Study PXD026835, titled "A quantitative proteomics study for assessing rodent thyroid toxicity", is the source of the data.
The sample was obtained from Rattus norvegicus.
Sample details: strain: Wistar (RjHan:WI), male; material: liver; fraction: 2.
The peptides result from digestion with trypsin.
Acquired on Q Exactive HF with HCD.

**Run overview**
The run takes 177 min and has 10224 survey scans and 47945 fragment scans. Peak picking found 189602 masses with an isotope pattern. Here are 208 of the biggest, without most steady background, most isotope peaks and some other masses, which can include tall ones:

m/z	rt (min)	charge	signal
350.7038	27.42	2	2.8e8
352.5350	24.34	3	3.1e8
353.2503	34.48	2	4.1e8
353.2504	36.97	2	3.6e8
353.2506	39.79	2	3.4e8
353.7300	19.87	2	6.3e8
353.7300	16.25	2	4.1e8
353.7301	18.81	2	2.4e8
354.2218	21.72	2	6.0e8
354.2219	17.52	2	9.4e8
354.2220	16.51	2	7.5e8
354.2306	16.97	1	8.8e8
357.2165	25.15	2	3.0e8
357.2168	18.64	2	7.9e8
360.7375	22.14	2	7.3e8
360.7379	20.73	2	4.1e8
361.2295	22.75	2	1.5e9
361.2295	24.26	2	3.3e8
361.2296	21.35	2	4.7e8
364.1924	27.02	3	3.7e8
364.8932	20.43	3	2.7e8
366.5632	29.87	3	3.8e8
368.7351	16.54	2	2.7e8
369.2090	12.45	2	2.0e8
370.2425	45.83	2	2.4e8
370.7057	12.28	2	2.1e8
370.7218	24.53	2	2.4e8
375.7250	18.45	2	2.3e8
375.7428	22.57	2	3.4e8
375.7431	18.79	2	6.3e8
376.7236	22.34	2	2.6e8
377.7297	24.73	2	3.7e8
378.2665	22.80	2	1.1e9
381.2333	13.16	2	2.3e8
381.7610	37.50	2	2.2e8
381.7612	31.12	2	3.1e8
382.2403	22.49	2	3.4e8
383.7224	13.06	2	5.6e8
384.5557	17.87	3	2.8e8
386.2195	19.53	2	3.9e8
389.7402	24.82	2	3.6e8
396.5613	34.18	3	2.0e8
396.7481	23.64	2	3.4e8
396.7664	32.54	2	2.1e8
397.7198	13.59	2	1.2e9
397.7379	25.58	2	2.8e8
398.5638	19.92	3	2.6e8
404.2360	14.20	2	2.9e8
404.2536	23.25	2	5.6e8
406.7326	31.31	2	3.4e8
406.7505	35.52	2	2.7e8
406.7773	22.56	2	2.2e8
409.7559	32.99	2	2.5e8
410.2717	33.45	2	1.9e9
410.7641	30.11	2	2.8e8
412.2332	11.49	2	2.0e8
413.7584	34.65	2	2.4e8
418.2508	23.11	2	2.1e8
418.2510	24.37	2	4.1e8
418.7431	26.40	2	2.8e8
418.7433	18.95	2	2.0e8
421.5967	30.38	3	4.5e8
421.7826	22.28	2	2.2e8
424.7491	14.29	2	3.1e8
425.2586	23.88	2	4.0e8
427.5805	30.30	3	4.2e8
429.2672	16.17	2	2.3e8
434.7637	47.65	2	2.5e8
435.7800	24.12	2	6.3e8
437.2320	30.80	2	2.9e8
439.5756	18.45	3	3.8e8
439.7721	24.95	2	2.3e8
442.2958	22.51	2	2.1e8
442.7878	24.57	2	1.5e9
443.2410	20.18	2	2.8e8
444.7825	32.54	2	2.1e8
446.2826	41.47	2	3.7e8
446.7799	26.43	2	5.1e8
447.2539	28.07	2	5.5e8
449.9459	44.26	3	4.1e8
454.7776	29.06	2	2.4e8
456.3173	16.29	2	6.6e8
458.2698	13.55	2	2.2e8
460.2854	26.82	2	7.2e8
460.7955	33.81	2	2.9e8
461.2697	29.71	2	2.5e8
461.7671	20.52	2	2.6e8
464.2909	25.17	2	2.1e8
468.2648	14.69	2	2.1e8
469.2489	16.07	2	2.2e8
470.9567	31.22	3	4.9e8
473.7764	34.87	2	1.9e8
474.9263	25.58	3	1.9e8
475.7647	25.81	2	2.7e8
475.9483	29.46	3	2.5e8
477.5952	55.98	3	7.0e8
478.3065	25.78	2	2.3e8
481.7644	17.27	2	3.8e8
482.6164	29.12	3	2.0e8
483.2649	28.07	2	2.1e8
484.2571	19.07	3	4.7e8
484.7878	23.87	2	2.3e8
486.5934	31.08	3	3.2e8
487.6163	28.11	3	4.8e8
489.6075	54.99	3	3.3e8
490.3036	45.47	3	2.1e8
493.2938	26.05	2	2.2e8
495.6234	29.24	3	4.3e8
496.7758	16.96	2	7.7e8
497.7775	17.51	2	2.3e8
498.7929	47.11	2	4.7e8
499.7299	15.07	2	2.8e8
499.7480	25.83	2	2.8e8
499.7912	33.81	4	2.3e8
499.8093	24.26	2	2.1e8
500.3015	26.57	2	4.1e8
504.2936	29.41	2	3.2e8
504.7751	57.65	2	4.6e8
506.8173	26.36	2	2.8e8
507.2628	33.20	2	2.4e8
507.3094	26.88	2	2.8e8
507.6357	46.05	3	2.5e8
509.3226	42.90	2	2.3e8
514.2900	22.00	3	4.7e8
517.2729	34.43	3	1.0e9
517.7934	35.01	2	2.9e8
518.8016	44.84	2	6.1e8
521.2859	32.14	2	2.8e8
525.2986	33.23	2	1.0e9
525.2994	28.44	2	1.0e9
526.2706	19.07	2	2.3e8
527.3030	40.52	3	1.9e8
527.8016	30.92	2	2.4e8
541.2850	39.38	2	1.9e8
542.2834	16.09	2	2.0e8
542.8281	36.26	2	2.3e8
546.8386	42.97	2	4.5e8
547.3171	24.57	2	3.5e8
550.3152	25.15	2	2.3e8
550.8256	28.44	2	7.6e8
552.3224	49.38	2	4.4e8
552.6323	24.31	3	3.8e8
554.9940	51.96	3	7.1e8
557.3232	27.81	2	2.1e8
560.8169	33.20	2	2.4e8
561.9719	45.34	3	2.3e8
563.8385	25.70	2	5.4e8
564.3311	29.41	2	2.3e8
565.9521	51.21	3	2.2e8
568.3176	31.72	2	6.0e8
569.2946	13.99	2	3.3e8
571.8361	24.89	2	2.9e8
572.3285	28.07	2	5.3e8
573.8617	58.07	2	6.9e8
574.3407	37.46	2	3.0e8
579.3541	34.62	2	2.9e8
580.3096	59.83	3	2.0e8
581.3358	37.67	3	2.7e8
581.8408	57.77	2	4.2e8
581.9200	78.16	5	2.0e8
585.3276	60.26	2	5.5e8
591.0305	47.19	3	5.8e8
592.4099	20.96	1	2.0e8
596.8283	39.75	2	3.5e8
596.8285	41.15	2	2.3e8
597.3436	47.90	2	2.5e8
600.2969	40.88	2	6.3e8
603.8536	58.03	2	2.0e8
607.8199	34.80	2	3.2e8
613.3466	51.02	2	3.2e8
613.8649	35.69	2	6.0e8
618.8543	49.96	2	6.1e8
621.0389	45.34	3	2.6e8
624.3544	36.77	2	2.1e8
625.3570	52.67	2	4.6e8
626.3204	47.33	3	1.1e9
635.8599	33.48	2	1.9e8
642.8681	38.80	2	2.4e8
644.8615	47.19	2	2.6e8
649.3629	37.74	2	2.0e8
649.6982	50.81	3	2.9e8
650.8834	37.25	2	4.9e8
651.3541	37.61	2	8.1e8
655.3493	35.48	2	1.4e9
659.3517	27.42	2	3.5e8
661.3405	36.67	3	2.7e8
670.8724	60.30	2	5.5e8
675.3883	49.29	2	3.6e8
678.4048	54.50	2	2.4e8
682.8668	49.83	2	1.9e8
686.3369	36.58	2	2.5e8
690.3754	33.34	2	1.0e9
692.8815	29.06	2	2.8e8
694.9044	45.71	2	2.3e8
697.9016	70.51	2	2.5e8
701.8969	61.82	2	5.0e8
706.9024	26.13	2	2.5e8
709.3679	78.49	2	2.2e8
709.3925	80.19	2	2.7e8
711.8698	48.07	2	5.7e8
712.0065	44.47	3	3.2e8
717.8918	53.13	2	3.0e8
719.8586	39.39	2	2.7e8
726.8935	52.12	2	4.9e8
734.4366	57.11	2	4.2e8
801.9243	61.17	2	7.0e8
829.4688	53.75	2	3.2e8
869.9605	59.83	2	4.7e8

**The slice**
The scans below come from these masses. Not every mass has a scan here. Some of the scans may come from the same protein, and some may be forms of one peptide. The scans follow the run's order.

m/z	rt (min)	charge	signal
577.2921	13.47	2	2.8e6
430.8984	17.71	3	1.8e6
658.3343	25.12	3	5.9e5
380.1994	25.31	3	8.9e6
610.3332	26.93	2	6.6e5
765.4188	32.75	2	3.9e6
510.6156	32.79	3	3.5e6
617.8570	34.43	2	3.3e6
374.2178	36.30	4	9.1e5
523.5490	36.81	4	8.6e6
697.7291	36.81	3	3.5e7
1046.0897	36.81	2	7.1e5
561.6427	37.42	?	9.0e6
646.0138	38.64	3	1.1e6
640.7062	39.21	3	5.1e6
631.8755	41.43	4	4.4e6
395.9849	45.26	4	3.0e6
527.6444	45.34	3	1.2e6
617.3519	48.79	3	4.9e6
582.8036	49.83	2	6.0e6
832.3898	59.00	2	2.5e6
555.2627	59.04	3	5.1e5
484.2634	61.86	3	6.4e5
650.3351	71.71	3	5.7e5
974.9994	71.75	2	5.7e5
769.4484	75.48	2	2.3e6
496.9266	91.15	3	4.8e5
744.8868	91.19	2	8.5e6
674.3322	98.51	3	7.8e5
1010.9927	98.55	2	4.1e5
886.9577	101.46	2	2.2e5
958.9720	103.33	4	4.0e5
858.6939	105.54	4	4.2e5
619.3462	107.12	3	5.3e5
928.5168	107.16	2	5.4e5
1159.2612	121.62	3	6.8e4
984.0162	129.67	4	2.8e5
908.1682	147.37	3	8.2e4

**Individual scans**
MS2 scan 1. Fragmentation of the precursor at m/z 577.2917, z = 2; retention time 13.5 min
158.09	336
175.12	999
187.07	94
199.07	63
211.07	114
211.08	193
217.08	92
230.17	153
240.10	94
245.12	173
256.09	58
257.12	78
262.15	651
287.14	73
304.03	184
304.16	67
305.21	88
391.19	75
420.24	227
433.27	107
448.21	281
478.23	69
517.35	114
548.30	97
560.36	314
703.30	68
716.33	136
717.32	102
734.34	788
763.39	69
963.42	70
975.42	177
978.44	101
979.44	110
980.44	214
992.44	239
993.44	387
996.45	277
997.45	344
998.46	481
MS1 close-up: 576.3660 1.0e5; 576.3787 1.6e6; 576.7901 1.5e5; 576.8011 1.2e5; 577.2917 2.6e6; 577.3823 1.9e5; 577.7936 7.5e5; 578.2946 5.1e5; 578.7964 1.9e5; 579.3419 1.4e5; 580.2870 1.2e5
Marked peaks: y_1+ = 175.12; y_6+ = 734.34; y_1-NH3+ = 158.09; b_1+ = 420.24; y_6-H2O+ = 716.33; y_6-NH3+ = 717.32; b_2+ = 548.30; cleaved tag = 305.21; y_3+ = 391.19; y_2-NH3+ = 287.14; y_4+ = 478.23; b_4+ = 763.39; y_2+ = 304.16
Suggested sequence: [TMTpro]-DQQSSER
How sure: almost certain
Protein: Serine/arginine repetitive matrix 2 (Srrm2, A0A8I6A2Y2)

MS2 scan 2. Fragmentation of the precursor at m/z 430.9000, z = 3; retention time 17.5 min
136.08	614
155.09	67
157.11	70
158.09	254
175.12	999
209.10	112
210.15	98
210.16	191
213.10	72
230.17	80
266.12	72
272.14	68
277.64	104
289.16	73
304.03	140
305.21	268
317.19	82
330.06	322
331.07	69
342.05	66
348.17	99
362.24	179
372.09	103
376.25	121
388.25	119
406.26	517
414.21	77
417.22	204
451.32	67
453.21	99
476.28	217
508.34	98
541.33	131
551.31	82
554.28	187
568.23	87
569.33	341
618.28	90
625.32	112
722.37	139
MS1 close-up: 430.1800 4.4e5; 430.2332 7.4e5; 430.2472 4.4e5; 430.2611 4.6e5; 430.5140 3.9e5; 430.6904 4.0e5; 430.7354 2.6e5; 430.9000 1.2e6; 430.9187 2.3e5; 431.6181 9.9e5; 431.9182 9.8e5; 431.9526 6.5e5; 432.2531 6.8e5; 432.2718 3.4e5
Marked peaks: y_1+ = 175.12; imm(Y) = 136.08; b_1+ = 406.26; b_2+ = 569.33; cleaved tag = 305.21; y_1-NH3+ = 158.09; y_3+ = 417.22; y_4+ = 554.28; y_6+ = 722.37; a_2+ = 541.33; y_5+ = 625.32; AH internal = 209.10; y_4++ = 277.64; b_2-H2O+ = 551.31; y_2+ = 289.16; HQ internal = 266.12; y_1-H2O+ = 157.11; y_2-NH3+ = 272.14
Suggested sequence: [TMTpro]-TYPAHQNR
How sure: almost certain
Protein: WD repeat and FYVE domain-containing protein 1 (Wdfy1, A0A0G2K3L8)

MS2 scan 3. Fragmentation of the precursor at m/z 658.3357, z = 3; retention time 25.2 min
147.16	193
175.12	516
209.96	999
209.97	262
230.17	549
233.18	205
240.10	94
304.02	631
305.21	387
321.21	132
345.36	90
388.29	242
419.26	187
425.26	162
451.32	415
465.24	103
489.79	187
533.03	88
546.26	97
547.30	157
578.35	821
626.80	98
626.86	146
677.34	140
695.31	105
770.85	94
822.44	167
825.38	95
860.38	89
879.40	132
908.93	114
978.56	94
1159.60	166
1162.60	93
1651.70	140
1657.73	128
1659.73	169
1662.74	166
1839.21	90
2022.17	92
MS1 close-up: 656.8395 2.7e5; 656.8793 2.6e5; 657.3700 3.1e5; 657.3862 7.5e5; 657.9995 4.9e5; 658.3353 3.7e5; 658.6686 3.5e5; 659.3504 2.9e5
Marked peaks: y_1+ = 451.32; cleaved tag = 305.21; b_1+ = 419.26; y_5++ = 489.79; y_4++ = 425.26; y_6++ = 547.30; b_3+ = 677.34; b_5+ = 879.40; y_5+ = 978.56
Suggested sequence: [TMTpro]-NEESDDEQNRK[TMTpro] isolated at M+1
How sure: almost certain
Protein: Palmdelphin (Palmd, Q4KM62)

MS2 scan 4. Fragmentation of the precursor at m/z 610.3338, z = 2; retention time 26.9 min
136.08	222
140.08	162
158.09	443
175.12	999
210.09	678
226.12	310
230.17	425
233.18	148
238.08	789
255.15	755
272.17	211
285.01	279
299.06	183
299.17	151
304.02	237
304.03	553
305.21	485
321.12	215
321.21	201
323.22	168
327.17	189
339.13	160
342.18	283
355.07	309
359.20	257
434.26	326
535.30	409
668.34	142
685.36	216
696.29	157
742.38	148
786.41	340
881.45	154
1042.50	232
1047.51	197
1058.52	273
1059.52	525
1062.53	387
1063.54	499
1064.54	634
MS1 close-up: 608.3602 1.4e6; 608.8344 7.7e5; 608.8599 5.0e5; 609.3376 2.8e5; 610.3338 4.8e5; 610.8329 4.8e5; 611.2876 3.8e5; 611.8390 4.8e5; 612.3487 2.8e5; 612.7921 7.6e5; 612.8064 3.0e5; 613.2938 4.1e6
Marked peaks: y_1+ = 175.12; cleaved tag = 305.21; y_1-NH3+ = 158.09; b_2+ = 535.30; y_7+ = 786.41; b_1+ = 434.26; y_3-NH3+ = 342.18; y_3+ = 359.20; y_6+ = 685.36; TPQ internal = 327.17; y_6-NH3+ = 668.34
Suggested sequence: [TMTpro]-ETPQTPSR
How sure: highly likely
Protein: Serine/arginine repetitive matrix 2 (Srrm2, A0A8I6A2Y2)

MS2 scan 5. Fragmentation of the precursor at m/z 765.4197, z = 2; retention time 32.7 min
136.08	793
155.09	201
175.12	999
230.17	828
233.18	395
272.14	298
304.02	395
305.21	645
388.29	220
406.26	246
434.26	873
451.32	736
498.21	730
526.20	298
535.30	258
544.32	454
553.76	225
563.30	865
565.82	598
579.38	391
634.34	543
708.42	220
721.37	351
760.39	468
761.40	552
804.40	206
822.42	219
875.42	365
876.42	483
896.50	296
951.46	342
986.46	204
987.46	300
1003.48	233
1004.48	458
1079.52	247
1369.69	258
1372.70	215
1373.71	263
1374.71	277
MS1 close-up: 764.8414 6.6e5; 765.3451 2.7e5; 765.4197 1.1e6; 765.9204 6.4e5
Marked peaks: b_1+ = 434.26; b_2+ = 563.30; y_1+ = 451.32; cleaved tag = 305.21; b_3+ = 634.34; y_2+ = 579.38; b_4+ = 721.37; b_6+ = 951.46; y_5+ = 896.50; a_2+ = 535.30; b_7+ = 1079.52; a_1+ = 406.26; y_3+ = 708.42; b_5+ = 822.42; b_5-H2O+ = 804.40
Suggested sequence: [TMTpro]-EEASTEQK[TMTpro]
How sure: almost certain
Protein: Solute carrier family 2, facilitated glucose transporter member 2 (Slc2a2, P12336)

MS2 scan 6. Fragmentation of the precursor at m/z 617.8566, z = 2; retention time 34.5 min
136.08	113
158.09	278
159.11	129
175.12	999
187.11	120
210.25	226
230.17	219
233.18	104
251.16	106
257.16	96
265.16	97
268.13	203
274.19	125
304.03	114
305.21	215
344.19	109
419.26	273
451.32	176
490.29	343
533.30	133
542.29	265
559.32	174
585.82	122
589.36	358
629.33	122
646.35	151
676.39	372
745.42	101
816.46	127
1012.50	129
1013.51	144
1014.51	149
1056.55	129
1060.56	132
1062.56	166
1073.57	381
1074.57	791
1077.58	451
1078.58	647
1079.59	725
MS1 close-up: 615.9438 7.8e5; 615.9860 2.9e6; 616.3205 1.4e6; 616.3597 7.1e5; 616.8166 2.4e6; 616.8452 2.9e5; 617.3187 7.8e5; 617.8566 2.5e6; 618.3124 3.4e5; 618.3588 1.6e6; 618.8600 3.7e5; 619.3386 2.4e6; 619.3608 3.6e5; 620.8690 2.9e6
Marked peaks: y_1+ = 175.12; b_4+ = 676.39; b_3+ = 589.36; b_2+ = 490.29; y_1-NH3+ = 158.09; b_1+ = 419.26; y_5-NH3+ = 542.29; cleaved tag = 305.21; y_5+ = 559.32; y_6+ = 646.35; y_8+ = 816.46; y_2+ = 274.19; y_6-NH3+ = 629.33; y_3-NH3+ = 344.19; y_7+ = 745.42; y_2-NH3+ = 257.16
Suggested sequence: [TMTpro]-NAVSPTSVR
How sure: almost certain
Protein: Sidoreflexin (Sfxn2, A6JHN0)

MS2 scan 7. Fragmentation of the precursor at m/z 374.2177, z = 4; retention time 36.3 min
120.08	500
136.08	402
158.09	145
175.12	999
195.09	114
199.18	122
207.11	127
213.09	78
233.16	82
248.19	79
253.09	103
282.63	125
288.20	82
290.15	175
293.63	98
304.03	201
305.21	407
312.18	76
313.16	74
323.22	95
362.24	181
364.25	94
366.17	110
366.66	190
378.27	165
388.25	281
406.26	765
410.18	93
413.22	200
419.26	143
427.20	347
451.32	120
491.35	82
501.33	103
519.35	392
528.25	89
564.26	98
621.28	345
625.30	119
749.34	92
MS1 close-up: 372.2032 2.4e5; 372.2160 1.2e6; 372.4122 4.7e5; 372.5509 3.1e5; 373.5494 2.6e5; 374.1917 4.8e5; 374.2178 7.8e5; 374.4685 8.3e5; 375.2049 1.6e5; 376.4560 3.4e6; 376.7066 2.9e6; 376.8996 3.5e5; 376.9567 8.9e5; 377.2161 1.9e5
Marked peaks: y_1+ = 175.12; b_1+ = 406.26; cleaved tag = 305.21; b_2+ = 519.35; y_3+ = 427.20; y_5+ = 621.28; y_6-NH3++ = 366.66; y_2+ = 290.15; a_1+ = 378.27; y_1-NH3+ = 158.09; y_4++ = 282.63; GH internal = 195.09; y_6-H2O++ = 366.17; HD internal = 253.09; b_2-H2O+ = 501.33; y_4+ = 564.26; y_3-NH3+ = 410.18; y_6+ = 749.34; a_2+ = 491.35
Suggested sequence: [TMTpro]-TLLLQGHHDR
How sure: almost certain
Protein: WD repeat and FYVE domain-containing protein 1 (Wdfy1, A0A0G2K3L8)

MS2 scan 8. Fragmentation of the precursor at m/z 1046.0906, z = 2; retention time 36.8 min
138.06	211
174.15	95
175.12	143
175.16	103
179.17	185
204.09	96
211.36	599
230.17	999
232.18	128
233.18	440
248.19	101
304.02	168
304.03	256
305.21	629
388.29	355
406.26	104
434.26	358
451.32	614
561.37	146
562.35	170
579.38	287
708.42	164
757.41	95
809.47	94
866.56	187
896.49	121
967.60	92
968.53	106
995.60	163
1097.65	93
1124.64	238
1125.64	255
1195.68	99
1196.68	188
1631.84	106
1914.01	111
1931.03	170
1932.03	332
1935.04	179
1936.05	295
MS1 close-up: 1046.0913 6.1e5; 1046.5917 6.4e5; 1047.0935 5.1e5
Compared with scan 5, this peptide measures about 561.34 Da heavier. Shared peaks include scan 5's b_1+, y_1+, y_2+, y_3+ and y_5+. Shifted by that mass: scan 5's b_2+ to 1124.64 (b_4+ here), b_3+ to 1195.68 (b_5+ here).
Marked peaks: cleaved tag = 305.21; y_1+ = 451.32; b_1+ = 434.26; y_2+ = 579.38; b_4+ isotope = 1125.64; b_4+ = 1124.64; b_2+ = 866.56; y_2-NH3+ = 562.35; y_3+ = 708.42; b_3+ = 995.60; y_2-H2O+ = 561.37; y_5+ = 896.49; a_1+ = 406.26; b_5+ = 1195.68; y_4+ = 809.47; a_3+ = 967.60
Suggested sequence: [TMTpro]-EK[TMTpro]EEASTEQK[TMTpro]
How sure: almost certain
Protein: Solute carrier family 2, facilitated glucose transporter member 2 (Slc2a2, P12336)

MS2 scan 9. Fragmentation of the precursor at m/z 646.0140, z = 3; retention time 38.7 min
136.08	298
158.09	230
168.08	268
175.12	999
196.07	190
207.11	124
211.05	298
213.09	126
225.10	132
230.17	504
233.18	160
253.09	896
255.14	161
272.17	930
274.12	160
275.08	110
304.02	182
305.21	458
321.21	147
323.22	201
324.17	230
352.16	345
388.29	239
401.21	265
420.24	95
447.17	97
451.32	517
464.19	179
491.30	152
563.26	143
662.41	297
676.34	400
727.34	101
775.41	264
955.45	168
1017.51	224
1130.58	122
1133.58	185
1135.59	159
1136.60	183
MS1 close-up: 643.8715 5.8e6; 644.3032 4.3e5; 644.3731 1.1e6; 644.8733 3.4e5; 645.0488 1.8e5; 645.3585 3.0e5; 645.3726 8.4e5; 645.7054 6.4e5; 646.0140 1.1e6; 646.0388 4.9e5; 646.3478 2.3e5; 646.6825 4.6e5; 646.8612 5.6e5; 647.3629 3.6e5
Marked peaks: y_1+ = 175.12; y_2+ = 272.17; cleaved tag = 305.21; y_3+ = 401.21; y_1-NH3+ = 158.09; y_8+ = 955.45; y_2-NH3+ = 255.14; b_3++ = 491.30; y_6+ = 727.34
Suggested sequence: [TMTpro]-EK[TMTpro]DVENPDEPR
How sure: almost certain
Protein: Rab3 GTPase-activating protein non-catalytic subunit (Rab3gap2, Q5U1Z0)

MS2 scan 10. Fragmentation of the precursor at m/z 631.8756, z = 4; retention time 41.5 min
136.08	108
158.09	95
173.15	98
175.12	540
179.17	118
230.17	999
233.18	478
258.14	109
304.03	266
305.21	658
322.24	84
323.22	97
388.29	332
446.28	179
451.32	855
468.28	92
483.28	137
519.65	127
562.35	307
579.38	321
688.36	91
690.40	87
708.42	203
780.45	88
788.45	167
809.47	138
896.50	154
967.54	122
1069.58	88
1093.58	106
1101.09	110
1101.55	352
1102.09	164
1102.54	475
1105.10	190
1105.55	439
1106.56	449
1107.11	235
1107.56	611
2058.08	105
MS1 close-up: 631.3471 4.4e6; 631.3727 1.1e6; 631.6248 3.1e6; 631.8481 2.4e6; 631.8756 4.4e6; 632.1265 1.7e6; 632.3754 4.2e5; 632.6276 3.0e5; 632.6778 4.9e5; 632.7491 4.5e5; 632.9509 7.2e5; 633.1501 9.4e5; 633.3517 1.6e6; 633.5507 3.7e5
Marked peaks: y_1+ = 451.32; cleaved tag = 305.21; y_2+ = 579.38; y_2-NH3+ = 562.35; y_3+ = 708.42; y_5+ = 896.50; y_4+ = 809.47; b_5+++ = 519.65; y_6+ = 967.54; y_3-H2O+ = 690.40
Suggested sequence: [TMTpro]-K[TMTpro]EK[TMTpro]EEASTEQK[TMTpro] isolated at M+1
How sure: almost certain
Protein: Solute carrier family 2, facilitated glucose transporter member 2 (Slc2a2, P12336)

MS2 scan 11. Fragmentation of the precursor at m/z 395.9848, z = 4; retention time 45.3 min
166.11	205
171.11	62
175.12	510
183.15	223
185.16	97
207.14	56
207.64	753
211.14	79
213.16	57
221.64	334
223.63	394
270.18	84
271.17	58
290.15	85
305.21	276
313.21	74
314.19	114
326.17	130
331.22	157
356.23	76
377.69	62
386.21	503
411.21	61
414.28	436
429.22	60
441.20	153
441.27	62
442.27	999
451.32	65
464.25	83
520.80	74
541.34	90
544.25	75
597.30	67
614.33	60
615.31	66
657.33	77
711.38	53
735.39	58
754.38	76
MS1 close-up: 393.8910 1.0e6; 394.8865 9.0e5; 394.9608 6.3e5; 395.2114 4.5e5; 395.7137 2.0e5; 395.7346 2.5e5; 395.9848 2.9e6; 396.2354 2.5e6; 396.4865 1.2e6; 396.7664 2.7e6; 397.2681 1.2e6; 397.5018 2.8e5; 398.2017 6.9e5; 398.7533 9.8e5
Marked peaks: b_1+ = 442.27; y_1+ = 175.12; y_6++ = 386.21; a_1+ = 414.28; y_3++ = 223.63; b_1++ = 221.64; cleaved tag = 305.21; PL-CO internal = 183.15; y_2++ = 166.11; y_2+ = 331.22; PLDD internal = 441.20; PLD internal = 326.17; y_2-NH3+ = 314.19; VL-CO internal = 185.16; b_2+ = 541.34; VLG internal = 270.18; y_8++ = 464.25; PL internal = 211.14; y_5-NH3+ = 657.33; y_6-NH3+ = 754.38; b_4++ = 356.23; y_4-NH3+ = 544.25; y_9++ = 520.80; y_2-H2O+ = 313.21; PLDDR internal = 597.30; LG internal = 171.11; y_6-NH3++ = 377.69; y_3-NH3+ = 429.22; b_2++ = 271.17; VL internal = 213.16
Suggested sequence: [TMTpro]-HVLGVPLDDRR
How sure: almost certain
Protein: Solute carrier family 2, facilitated glucose transporter member 2 (Slc2a2, P12336)

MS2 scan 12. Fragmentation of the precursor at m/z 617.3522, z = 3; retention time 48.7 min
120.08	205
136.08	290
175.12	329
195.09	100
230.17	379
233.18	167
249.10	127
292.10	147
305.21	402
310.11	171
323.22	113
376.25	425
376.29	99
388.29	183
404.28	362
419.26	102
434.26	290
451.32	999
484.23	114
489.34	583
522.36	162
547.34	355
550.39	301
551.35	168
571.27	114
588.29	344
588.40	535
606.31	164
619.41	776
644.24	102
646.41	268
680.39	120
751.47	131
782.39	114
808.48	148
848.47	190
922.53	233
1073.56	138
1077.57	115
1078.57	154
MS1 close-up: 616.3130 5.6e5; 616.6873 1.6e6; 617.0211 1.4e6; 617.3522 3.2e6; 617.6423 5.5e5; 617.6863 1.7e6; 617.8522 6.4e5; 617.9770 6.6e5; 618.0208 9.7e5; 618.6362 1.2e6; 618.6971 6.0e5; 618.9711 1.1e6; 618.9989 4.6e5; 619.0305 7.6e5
Marked peaks: y_1+ = 451.32; y_3+ = 619.41; b_2+ = 489.34; b_3+ = 588.40; b_1+ = 376.25; cleaved tag = 305.21; imm(Y) = 136.08; b_6+ = 922.53; HGD internal = 310.11; y_2+ = 522.36; b_5+ = 808.48; b_4+ = 751.47; HG internal = 195.09
Suggested sequence: [TMTpro]-ALVYGNHGDPAK[TMTpro]
How sure: almost certain
Protein: Enoyl-[acyl-carrier-protein] reductase, mitochondrial (Mecr, Q9Z311)

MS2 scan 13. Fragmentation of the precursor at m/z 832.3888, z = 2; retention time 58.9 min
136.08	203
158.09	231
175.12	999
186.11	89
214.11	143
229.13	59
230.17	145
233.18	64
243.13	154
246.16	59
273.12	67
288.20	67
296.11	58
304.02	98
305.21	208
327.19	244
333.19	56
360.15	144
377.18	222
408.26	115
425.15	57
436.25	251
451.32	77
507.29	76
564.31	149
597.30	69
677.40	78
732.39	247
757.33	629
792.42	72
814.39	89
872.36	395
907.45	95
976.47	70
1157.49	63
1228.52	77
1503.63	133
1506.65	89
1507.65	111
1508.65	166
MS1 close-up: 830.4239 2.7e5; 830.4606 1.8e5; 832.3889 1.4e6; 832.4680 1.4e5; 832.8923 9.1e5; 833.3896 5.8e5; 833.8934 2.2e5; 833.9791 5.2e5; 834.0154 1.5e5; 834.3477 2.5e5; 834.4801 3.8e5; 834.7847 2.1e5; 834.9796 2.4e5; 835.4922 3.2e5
Marked peaks: y_1+ = 175.12; y_6+ = 757.33; y_7+ = 872.36; b_1+ = 436.25; y_1-NH3+ = 158.09; cleaved tag = 305.21; imm(Y) = 136.08; b_3+ = 564.31; a_1+ = 408.26; b_6+ = 907.45; b_4+ = 677.40; y_11+ = 1228.52; b_2+ = 507.29; b_5+ = 792.42; y_5+ = 597.30; y_10+ = 1157.49; y_2+ = 246.16; y_2-NH3+ = 229.13; C[Carbamidomethyl]YT internal = 425.15; y_3+ = 333.19
Suggested sequence: [TMTpro]-MAGIDDC[Carbamidomethyl]YTSAR
How sure: almost certain
Protein: Small ribosomal subunit protein uS5 (Rps2, P27952)

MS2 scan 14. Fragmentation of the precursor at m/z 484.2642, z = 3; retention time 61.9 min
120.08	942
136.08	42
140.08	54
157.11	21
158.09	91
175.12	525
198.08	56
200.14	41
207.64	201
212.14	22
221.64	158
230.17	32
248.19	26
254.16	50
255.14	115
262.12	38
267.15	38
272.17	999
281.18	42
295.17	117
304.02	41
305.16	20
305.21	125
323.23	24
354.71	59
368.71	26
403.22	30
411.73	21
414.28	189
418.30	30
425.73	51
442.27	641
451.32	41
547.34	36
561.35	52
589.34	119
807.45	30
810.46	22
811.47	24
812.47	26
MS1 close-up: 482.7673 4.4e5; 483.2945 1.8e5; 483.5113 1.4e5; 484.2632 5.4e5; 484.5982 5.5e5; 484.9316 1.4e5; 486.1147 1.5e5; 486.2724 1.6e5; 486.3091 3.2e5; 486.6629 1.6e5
Marked peaks: y_2+ = 272.17; imm(F) = 120.08; b_1+ = 442.27; y_1+ = 175.12; a_1+ = 414.28; b_1++ = 221.64; cleaved tag = 305.21; b_2+ = 589.34; b_2++ = 295.17; y_2-NH3+ = 255.14; y_1-NH3+ = 158.09; a_2+ = 561.35; b_4++ = 425.73; y_2-H2O+ = 254.16; FN internal = 262.12; b_3++ = 368.71; y_1-H2O+ = 157.11
Suggested sequence: [TMTpro]-HFFNITDPR
How sure: almost certain
Protein: Sidoreflexin (Sfxn2, A6JHN0)

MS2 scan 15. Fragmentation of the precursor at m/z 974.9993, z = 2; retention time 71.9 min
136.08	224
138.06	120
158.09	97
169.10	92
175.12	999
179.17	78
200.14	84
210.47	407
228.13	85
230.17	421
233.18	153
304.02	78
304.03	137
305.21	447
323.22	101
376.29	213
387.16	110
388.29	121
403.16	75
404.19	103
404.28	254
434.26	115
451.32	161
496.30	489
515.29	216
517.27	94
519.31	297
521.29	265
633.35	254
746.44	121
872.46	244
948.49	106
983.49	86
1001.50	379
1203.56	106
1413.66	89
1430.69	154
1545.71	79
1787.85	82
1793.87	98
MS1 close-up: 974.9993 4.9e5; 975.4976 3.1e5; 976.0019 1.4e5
Marked peaks: y_1+ = 175.12; cleaved tag = 305.21; y_9+ = 1001.50; b_2+ = 519.31; b_1+ = 404.28; b_3+ = 633.35; y_8+ = 872.46; a_1+ = 376.29; y_13+ = 1430.69; b_4+ = 746.44; y_3-NH3+ = 387.16; y_11+ = 1203.56; b_6+ = 948.49; y_3+ = 404.19; y_1-NH3+ = 158.09; y_4+ = 517.27; y_13-NH3+ = 1413.66; y_9-H2O+ = 983.49; NL internal = 228.13; NL-CO internal = 200.14; y_14+ = 1545.71
Suggested sequence: [TMTpro]-VDNLSDEGALNINDR
How sure: almost certain
Protein: SEC24 homolog A, COPII coat complex component (Sec24a, D3ZZA8)

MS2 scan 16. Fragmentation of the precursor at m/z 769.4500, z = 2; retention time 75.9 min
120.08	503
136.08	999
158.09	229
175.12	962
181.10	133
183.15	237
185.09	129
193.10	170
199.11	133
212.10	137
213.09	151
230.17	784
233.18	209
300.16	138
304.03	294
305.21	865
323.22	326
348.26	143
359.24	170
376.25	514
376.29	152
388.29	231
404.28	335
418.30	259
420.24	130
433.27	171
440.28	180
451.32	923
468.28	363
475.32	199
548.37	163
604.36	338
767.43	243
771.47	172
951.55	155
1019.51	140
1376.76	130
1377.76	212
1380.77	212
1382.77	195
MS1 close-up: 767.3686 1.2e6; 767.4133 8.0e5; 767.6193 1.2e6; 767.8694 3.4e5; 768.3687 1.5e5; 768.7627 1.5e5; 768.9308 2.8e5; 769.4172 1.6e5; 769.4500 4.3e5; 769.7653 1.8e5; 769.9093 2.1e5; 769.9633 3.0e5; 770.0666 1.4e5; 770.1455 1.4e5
Marked peaks: imm(Y) = 136.08; y_1+ = 175.12; cleaved tag = 305.21; b_1+ = 468.28; b_4+ = 767.43; y_1-NH3+ = 158.09; a_1+ = 440.28; y_7+ = 771.47; b_6+ = 951.55; IGE internal = 300.16
Suggested sequence: [TMTpro]-YIGEIAPTTLR
How sure: more likely than not
Protein: Solute carrier family 2, facilitated glucose transporter member 2 (Slc2a2, P12336), if the peptide is right

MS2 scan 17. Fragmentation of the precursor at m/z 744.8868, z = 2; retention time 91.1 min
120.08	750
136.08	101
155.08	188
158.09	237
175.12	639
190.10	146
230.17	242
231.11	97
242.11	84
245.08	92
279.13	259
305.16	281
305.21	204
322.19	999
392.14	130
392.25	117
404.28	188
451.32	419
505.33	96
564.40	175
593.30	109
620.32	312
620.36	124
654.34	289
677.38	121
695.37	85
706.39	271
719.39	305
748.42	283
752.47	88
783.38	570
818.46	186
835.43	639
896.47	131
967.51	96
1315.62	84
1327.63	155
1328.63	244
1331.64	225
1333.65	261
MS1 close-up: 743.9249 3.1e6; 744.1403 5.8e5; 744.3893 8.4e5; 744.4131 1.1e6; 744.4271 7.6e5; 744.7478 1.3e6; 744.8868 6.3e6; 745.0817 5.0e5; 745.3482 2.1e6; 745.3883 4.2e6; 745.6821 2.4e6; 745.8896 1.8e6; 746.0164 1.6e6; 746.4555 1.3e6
Marked peaks: y_2+ = 322.19; imm(F) = 120.08; y_7+ = 835.43; y_1+ = 175.12; b_4+ = 783.38; b_3+ = 654.34; y_2-NH3+ = 305.16; y_6+ = 706.39; y_1-NH3+ = 158.09; cleaved tag = 305.21; b_5+ = 896.47; FDE internal = 392.14; b_1+ = 392.25; y_5+ = 593.30; b_6+ = 967.51; DE internal = 245.08
Suggested sequence: [TMTpro]-SFDEIAAEFR
How sure: almost certain
Protein: Solute carrier family 2, facilitated glucose transporter member 2 (Slc2a2, P12336)

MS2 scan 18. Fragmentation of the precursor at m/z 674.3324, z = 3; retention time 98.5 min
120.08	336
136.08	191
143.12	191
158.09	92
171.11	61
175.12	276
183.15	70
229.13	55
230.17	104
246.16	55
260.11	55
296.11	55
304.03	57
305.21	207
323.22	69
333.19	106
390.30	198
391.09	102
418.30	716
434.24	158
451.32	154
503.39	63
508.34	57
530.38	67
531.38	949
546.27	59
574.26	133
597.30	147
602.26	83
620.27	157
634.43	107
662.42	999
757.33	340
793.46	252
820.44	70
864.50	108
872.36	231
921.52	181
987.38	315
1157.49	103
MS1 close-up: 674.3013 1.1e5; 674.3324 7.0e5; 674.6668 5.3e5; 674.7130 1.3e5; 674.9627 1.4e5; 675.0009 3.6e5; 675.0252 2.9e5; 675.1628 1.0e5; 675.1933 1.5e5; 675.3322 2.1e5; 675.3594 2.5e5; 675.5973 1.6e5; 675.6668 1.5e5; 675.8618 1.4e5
Against scan 13, the neutral mass is about 357.21 Da heavier. Recurring here: that scan's y_1+, y_2+, y_3+, y_5+, y_6+, y_7+ and y_10+. Moved by the same mass: that scan's b_1+ to 793.46 (b_4+ here), b_2+ to 864.50 (b_5+ here), b_3+ to 921.52 (b_6+ here).
Marked peaks: b_3+ = 662.42; b_2+ = 531.38; b_1+ = 418.30; y_6+ = 757.33; y_8+ = 987.38; y_1+ = 175.12; b_4+ = 793.46; y_7+ = 872.36; cleaved tag = 305.21; a_1+ = 390.30; GI-CO internal = 143.12; imm(Y) = 136.08; b_6+ = 921.52; y_4+ = 434.24; y_5+ = 597.30; b_5+ = 864.50; a_3+ = 634.43; y_3+ = 333.19; y_10+ = 1157.49; DDC[Carbamidomethyl] internal = 391.09; y_1-NH3+ = 158.09; a_2+ = 503.39; GI internal = 171.11; MAG internal = 260.11; y_2-NH3+ = 229.13; y_2+ = 246.16
Suggested sequence: [TMTpro]-LLMMAGIDDC[Carbamidomethyl]YTSAR
How sure: almost certain
Protein: Small ribosomal subunit protein uS5 (Rps2, P27952)

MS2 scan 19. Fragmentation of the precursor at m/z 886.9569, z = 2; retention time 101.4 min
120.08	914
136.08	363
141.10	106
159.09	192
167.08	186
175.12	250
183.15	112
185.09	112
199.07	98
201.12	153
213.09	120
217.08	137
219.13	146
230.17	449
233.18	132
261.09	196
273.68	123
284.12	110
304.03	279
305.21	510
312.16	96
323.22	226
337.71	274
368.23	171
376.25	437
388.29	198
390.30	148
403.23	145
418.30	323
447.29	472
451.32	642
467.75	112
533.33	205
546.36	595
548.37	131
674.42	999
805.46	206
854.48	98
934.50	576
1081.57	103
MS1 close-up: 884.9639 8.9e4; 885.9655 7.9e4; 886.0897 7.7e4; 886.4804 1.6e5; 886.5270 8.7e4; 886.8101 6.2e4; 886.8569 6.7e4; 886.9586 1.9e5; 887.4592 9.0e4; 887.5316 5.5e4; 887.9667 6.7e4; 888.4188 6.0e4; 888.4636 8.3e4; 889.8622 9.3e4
Marked peaks: b_4+ = 674.42; imm(F) = 120.08; b_3+ = 546.36; b_6+ = 934.50; cleaved tag = 305.21; b_2+ = 447.29; b_1+ = 376.25; b_5+ = 805.46; ME internal = 261.09; y_2-H2O+ = 201.12; y_2+ = 219.13; SE internal = 217.08; b_7+ = 1081.57; SE-H2O internal = 199.07
Suggested sequence: [TMTpro]-AAVQMEFLGSSETV
How sure: almost certain
Protein: a variant or close relative of Solute carrier family 2, facilitated glucose transporter member 2 (Slc2a2, P12336)

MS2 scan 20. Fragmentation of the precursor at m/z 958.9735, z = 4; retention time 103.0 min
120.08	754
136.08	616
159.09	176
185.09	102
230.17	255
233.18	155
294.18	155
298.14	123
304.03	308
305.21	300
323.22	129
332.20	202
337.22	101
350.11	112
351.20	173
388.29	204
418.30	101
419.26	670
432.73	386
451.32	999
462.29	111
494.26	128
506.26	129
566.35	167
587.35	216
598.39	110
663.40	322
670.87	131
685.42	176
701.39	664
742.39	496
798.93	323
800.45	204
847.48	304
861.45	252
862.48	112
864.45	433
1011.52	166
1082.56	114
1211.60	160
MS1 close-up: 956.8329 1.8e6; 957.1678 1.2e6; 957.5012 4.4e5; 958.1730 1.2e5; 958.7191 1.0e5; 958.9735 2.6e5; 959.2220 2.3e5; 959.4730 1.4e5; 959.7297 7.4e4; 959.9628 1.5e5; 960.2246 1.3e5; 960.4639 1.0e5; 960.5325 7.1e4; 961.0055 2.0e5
Marked peaks: y_1+ = 451.32; imm(F) = 120.08; b_8++ = 742.39; b_9++ = 798.93; cleaved tag = 305.21; y_4+ = 800.45; imm(W) = 159.09; y_3+ = 685.42; b_3++ = 462.29; y_2+ = 598.39
Suggested sequence: [TMTpro]-K[TMTpro]ADMANEDLLSDGTNENESGFWDSFK[TMTpro]
How sure: highly likely
Protein: UDP-glucose:glycoprotein glucosyltransferase 1 (Uggt1, Q9JLA3)

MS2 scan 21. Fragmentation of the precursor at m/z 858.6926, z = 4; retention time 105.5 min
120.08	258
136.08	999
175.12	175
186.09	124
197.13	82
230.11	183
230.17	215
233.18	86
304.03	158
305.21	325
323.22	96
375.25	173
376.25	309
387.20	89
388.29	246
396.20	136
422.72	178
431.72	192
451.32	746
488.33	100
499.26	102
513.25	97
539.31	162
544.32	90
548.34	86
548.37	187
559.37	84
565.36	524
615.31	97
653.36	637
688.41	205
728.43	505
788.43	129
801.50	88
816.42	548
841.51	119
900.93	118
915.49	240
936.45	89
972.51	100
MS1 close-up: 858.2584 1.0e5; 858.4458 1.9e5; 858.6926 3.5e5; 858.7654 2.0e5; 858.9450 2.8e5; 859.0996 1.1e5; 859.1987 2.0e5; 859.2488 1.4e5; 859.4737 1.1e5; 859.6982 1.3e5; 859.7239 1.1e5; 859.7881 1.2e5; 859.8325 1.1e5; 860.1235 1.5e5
Marked peaks: imm(Y) = 136.08; y_1+ = 451.32; b_3+ = 653.36; b_4+ = 816.42; y_2+ = 565.36; y_3+ = 728.43; cleaved tag = 305.21; b_1+ = 376.25; imm(F) = 120.08; b_5+ = 915.49; QT internal = 230.11; b_2+ = 539.31; a_4+ = 788.43; GQ internal = 186.09; y_4+ = 841.51; b_13++ = 900.93; b_6+ = 972.51; b_14++ = 936.45; y_2-NH3+ = 548.34
Suggested sequence: [TMTpro]-AYNYVGQEVDGYHAFQTLTQIYNK[TMTpro] isolated at M+1
How sure: more likely than not
Competing matches: [TMTpro]-AYNYVGQEVDGYHAFQ[Deamidated]TLTQIYNK[TMTpro] (less likely); [TMTpro]-AYNYVGQEVDGYHAFQTLTQ[Deamidated]IYNK[TMTpro] (less likely)
Protein: UDP-glucose:glycoprotein glucosyltransferase 1 (Uggt1, Q9JLA3)

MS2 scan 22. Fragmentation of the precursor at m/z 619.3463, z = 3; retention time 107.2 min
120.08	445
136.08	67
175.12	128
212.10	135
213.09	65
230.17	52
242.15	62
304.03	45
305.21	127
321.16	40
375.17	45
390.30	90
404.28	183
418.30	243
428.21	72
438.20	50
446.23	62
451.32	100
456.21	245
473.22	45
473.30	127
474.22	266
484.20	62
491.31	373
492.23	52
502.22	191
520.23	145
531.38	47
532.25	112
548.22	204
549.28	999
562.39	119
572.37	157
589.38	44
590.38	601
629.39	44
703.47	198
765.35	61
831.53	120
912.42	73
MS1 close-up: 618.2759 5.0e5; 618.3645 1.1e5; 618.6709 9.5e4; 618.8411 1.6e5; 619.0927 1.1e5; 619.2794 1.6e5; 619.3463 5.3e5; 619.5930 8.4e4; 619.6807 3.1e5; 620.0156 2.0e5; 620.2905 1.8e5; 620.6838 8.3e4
Marked peaks: y_4+ = 549.28; b_3+ = 590.38; imm(F) = 120.08; b_2+ = 491.31; b_4+ = 703.47; b_1+ = 404.28; b_3-H2O+ = 572.37; PN internal = 212.10; y_1+ = 175.12; cleaved tag = 305.21; b_2-H2O+ = 473.30; b_5+ = 831.53; a_3+ = 562.39; y_4-NH3+ = 532.25; y_7+ = 912.42; imm(Y) = 136.08; DP internal = 213.09; IQ internal = 242.15; y_6+ = 765.35; PNY internal = 375.17; y_2-NH3+ = 321.16
Suggested sequence: [TMTpro]-VSVIQLFTDPNYR
How sure: almost certain
Protein: Solute carrier family 2, facilitated glucose transporter member 2 (Slc2a2, P12336)

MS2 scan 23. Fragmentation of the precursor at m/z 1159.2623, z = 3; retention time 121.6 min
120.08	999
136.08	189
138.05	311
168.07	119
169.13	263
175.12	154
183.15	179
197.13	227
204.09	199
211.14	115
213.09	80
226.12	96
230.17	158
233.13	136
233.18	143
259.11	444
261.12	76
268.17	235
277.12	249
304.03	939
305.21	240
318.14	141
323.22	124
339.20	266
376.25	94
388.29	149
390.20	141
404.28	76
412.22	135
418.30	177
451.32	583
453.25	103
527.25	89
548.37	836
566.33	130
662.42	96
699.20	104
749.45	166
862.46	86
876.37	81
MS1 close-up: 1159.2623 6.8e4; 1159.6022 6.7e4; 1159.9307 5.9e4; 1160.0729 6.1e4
Marked peaks: no assignments
Suggested sequence: no reliable match

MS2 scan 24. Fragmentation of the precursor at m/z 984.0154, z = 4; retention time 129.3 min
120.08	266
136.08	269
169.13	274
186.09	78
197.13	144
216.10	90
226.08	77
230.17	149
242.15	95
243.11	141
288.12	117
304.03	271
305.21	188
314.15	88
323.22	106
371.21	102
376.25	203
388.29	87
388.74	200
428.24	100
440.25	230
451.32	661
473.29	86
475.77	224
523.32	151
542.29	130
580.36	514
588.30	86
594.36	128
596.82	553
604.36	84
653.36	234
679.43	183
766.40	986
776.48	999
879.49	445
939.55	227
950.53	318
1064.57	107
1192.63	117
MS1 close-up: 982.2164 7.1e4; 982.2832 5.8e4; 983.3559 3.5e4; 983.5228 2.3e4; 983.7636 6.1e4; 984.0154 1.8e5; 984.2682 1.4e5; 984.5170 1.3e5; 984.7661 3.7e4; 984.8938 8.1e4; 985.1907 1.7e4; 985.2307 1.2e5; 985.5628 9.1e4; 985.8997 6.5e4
Marked peaks: y_1+ = 451.32; b_6+ = 950.53; imm(F) = 120.08; cleaved tag = 305.21; b_9+ = 1192.63; b_7+ = 1064.57
Suggested sequence: [TMTpro]-VFVGQDNGAVMEFHVSEDFNK[TMTpro]M[Oxidation]NFIK[TMTpro] isolated at M+2
How sure: less likely
Competing matches: [TMTpro]-VFVGQDNGAVM[Oxidation]EFHVSEDFNK[TMTpro]MNFIK[TMTpro] isolated at M+2 (less likely)
Protein: WD repeat and FYVE domain-containing protein 1 (Wdfy1, A0A0G2K3L8), if the peptide is right

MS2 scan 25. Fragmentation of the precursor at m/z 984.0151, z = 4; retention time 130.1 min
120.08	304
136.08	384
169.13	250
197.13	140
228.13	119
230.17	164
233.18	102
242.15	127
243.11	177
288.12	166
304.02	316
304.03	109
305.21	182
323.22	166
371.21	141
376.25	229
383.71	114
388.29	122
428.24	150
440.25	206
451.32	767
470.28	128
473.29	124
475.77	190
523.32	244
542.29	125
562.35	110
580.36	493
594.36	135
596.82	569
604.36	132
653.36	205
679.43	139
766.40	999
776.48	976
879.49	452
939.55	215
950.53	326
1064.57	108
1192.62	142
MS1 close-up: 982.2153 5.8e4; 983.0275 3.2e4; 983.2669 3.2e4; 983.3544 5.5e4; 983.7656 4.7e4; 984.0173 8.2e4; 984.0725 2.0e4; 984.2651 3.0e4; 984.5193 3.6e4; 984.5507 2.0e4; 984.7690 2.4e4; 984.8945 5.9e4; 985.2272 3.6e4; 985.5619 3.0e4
Marked peaks: y_1+ = 451.32; b_6+ = 950.53; imm(F) = 120.08; cleaved tag = 305.21; b_9+ = 1192.62; b_7+ = 1064.57
Suggested sequence: [TMTpro]-VFVGQDNGAVMEFHVSEDFNK[TMTpro]M[Oxidation]NFIK[TMTpro] isolated at M+2
How sure: less likely
Competing matches: [TMTpro]-VFVGQDNGAVM[Oxidation]EFHVSEDFNK[TMTpro]MNFIK[TMTpro] isolated at M+2 (less likely)
Protein: WD repeat and FYVE domain-containing protein 1 (Wdfy1, A0A0G2K3L8), if the peptide is right

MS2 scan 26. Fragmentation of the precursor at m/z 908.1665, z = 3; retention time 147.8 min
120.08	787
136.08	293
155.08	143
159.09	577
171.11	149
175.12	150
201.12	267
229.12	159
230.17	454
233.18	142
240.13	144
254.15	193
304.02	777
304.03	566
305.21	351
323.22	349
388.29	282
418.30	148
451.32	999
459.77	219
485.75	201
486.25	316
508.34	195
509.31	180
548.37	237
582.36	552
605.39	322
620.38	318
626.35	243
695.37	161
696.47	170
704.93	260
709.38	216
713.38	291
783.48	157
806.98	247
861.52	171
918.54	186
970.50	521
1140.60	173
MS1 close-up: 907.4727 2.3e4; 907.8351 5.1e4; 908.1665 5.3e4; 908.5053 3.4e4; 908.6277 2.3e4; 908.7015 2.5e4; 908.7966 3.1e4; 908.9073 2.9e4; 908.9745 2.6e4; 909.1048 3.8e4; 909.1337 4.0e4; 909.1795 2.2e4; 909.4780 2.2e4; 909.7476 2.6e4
Marked peaks: no assignments
Suggested sequence: none found

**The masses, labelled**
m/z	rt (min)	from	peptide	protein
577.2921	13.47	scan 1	[TMTpro]-DQQSSER	Srrm2
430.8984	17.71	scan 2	[TMTpro]-TYPAHQNR	Wdfy1
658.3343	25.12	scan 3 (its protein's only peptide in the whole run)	[TMTpro]-NEESDDEQNRK[TMTpro] isolated at M+1	Palmd (rests on one peptide)
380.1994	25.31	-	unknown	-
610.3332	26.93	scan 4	[TMTpro]-ETPQTPSR	Srrm2
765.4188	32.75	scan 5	[TMTpro]-EEASTEQK[TMTpro]	Slc2a2
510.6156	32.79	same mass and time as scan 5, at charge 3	[TMTpro]-EEASTEQK[TMTpro]	Slc2a2
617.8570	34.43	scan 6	[TMTpro]-NAVSPTSVR	Sfxn2
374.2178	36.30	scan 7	[TMTpro]-TLLLQGHHDR	Wdfy1
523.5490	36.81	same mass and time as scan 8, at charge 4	[TMTpro]-EK[TMTpro]EEASTEQK[TMTpro]	Slc2a2
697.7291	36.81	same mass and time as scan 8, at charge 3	[TMTpro]-EK[TMTpro]EEASTEQK[TMTpro]	Slc2a2
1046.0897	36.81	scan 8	[TMTpro]-EK[TMTpro]EEASTEQK[TMTpro]	Slc2a2
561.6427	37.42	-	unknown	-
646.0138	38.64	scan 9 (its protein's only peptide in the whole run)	[TMTpro]-EK[TMTpro]DVENPDEPR	Rab3gap2 (rests on one peptide)
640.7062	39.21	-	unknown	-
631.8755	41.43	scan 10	[TMTpro]-K[TMTpro]EK[TMTpro]EEASTEQK[TMTpro] isolated at M+1	Slc2a2
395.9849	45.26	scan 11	[TMTpro]-HVLGVPLDDRR	Slc2a2
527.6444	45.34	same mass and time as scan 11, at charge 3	[TMTpro]-HVLGVPLDDRR	Slc2a2
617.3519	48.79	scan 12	[TMTpro]-ALVYGNHGDPAK[TMTpro]	Mecr
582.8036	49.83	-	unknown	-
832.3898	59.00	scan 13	[TMTpro]-MAGIDDC[Carbamidomethyl]YTSAR	Rps2
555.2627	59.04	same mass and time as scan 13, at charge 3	[TMTpro]-MAGIDDC[Carbamidomethyl]YTSAR	Rps2
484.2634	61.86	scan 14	[TMTpro]-HFFNITDPR	Sfxn2
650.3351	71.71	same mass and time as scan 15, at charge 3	[TMTpro]-VDNLSDEGALNINDR	Sec24a
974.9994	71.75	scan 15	[TMTpro]-VDNLSDEGALNINDR	Sec24a
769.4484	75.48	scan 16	[TMTpro]-YIGEIAPTTLR (uncertain)	Slc2a2, if the peptide is right
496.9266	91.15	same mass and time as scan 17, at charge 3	[TMTpro]-SFDEIAAEFR	Slc2a2
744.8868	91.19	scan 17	[TMTpro]-SFDEIAAEFR	Slc2a2
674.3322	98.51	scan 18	[TMTpro]-LLMMAGIDDC[Carbamidomethyl]YTSAR	Rps2
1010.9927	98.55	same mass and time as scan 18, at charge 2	[TMTpro]-LLMMAGIDDC[Carbamidomethyl]YTSAR	Rps2
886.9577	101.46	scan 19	[TMTpro]-AAVQMEFLGSSETV	a variant or close relative of Slc2a2
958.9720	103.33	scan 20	[TMTpro]-K[TMTpro]ADMANEDLLSDGTNENESGFWDSFK[TMTpro]	Uggt1
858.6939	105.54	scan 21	[TMTpro]-AYNYVGQEVDGYHAFQTLTQIYNK[TMTpro] isolated at M+1 (uncertain)	Uggt1
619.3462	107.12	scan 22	[TMTpro]-VSVIQLFTDPNYR	Slc2a2
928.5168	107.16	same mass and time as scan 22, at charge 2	[TMTpro]-VSVIQLFTDPNYR	Slc2a2
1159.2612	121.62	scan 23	unknown	-
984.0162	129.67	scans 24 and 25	[TMTpro]-VFVGQDNGAVMEFHVSEDFNK[TMTpro]M[Oxidation]NFIK[TMTpro] isolated at M+2 (only a guess)	Wdfy1, if the peptide is right
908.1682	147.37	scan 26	unknown	-

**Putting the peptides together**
- Scans 1 and 4: 2 peptides of Serine/arginine repetitive matrix 2 (Srrm2, A0A8I6A2Y2). These scans cover residues 1427-1434 and 2666-2672 of its 2707 residues.
- Scans 2 and 7: 2 peptides of WD repeat and FYVE domain-containing protein 1 (Wdfy1, A0A0G2K3L8). These scans cover residues 109-116 and 235-244 of its 410 residues. Scans 24 and 25 may belong here too.
- Scans 5, 8, 10, 11, 17, 19 and 22: 7 peptides of Solute carrier family 2, facilitated glucose transporter member 2 (Slc2a2, P12336) or of its close relatives. Scan 16 may belong here too.
- Scans 6 and 14: 2 peptides of Sidoreflexin (Sfxn2, A6JHN0). These scans cover residues 26-34 and 136-144 of its 322 residues.
- Scans 13 and 18: 2 peptides of Small ribosomal subunit protein uS5 (Rps2, P27952). These scans cover residues 213-227 of its 293 residues.
- Scans 20 and 21: 2 peptides of UDP-glucose:glycoprotein glucosyltransferase 1 (Uggt1, Q9JLA3). These scans cover residues 554-577 and 1212-1237 of its 1551 residues.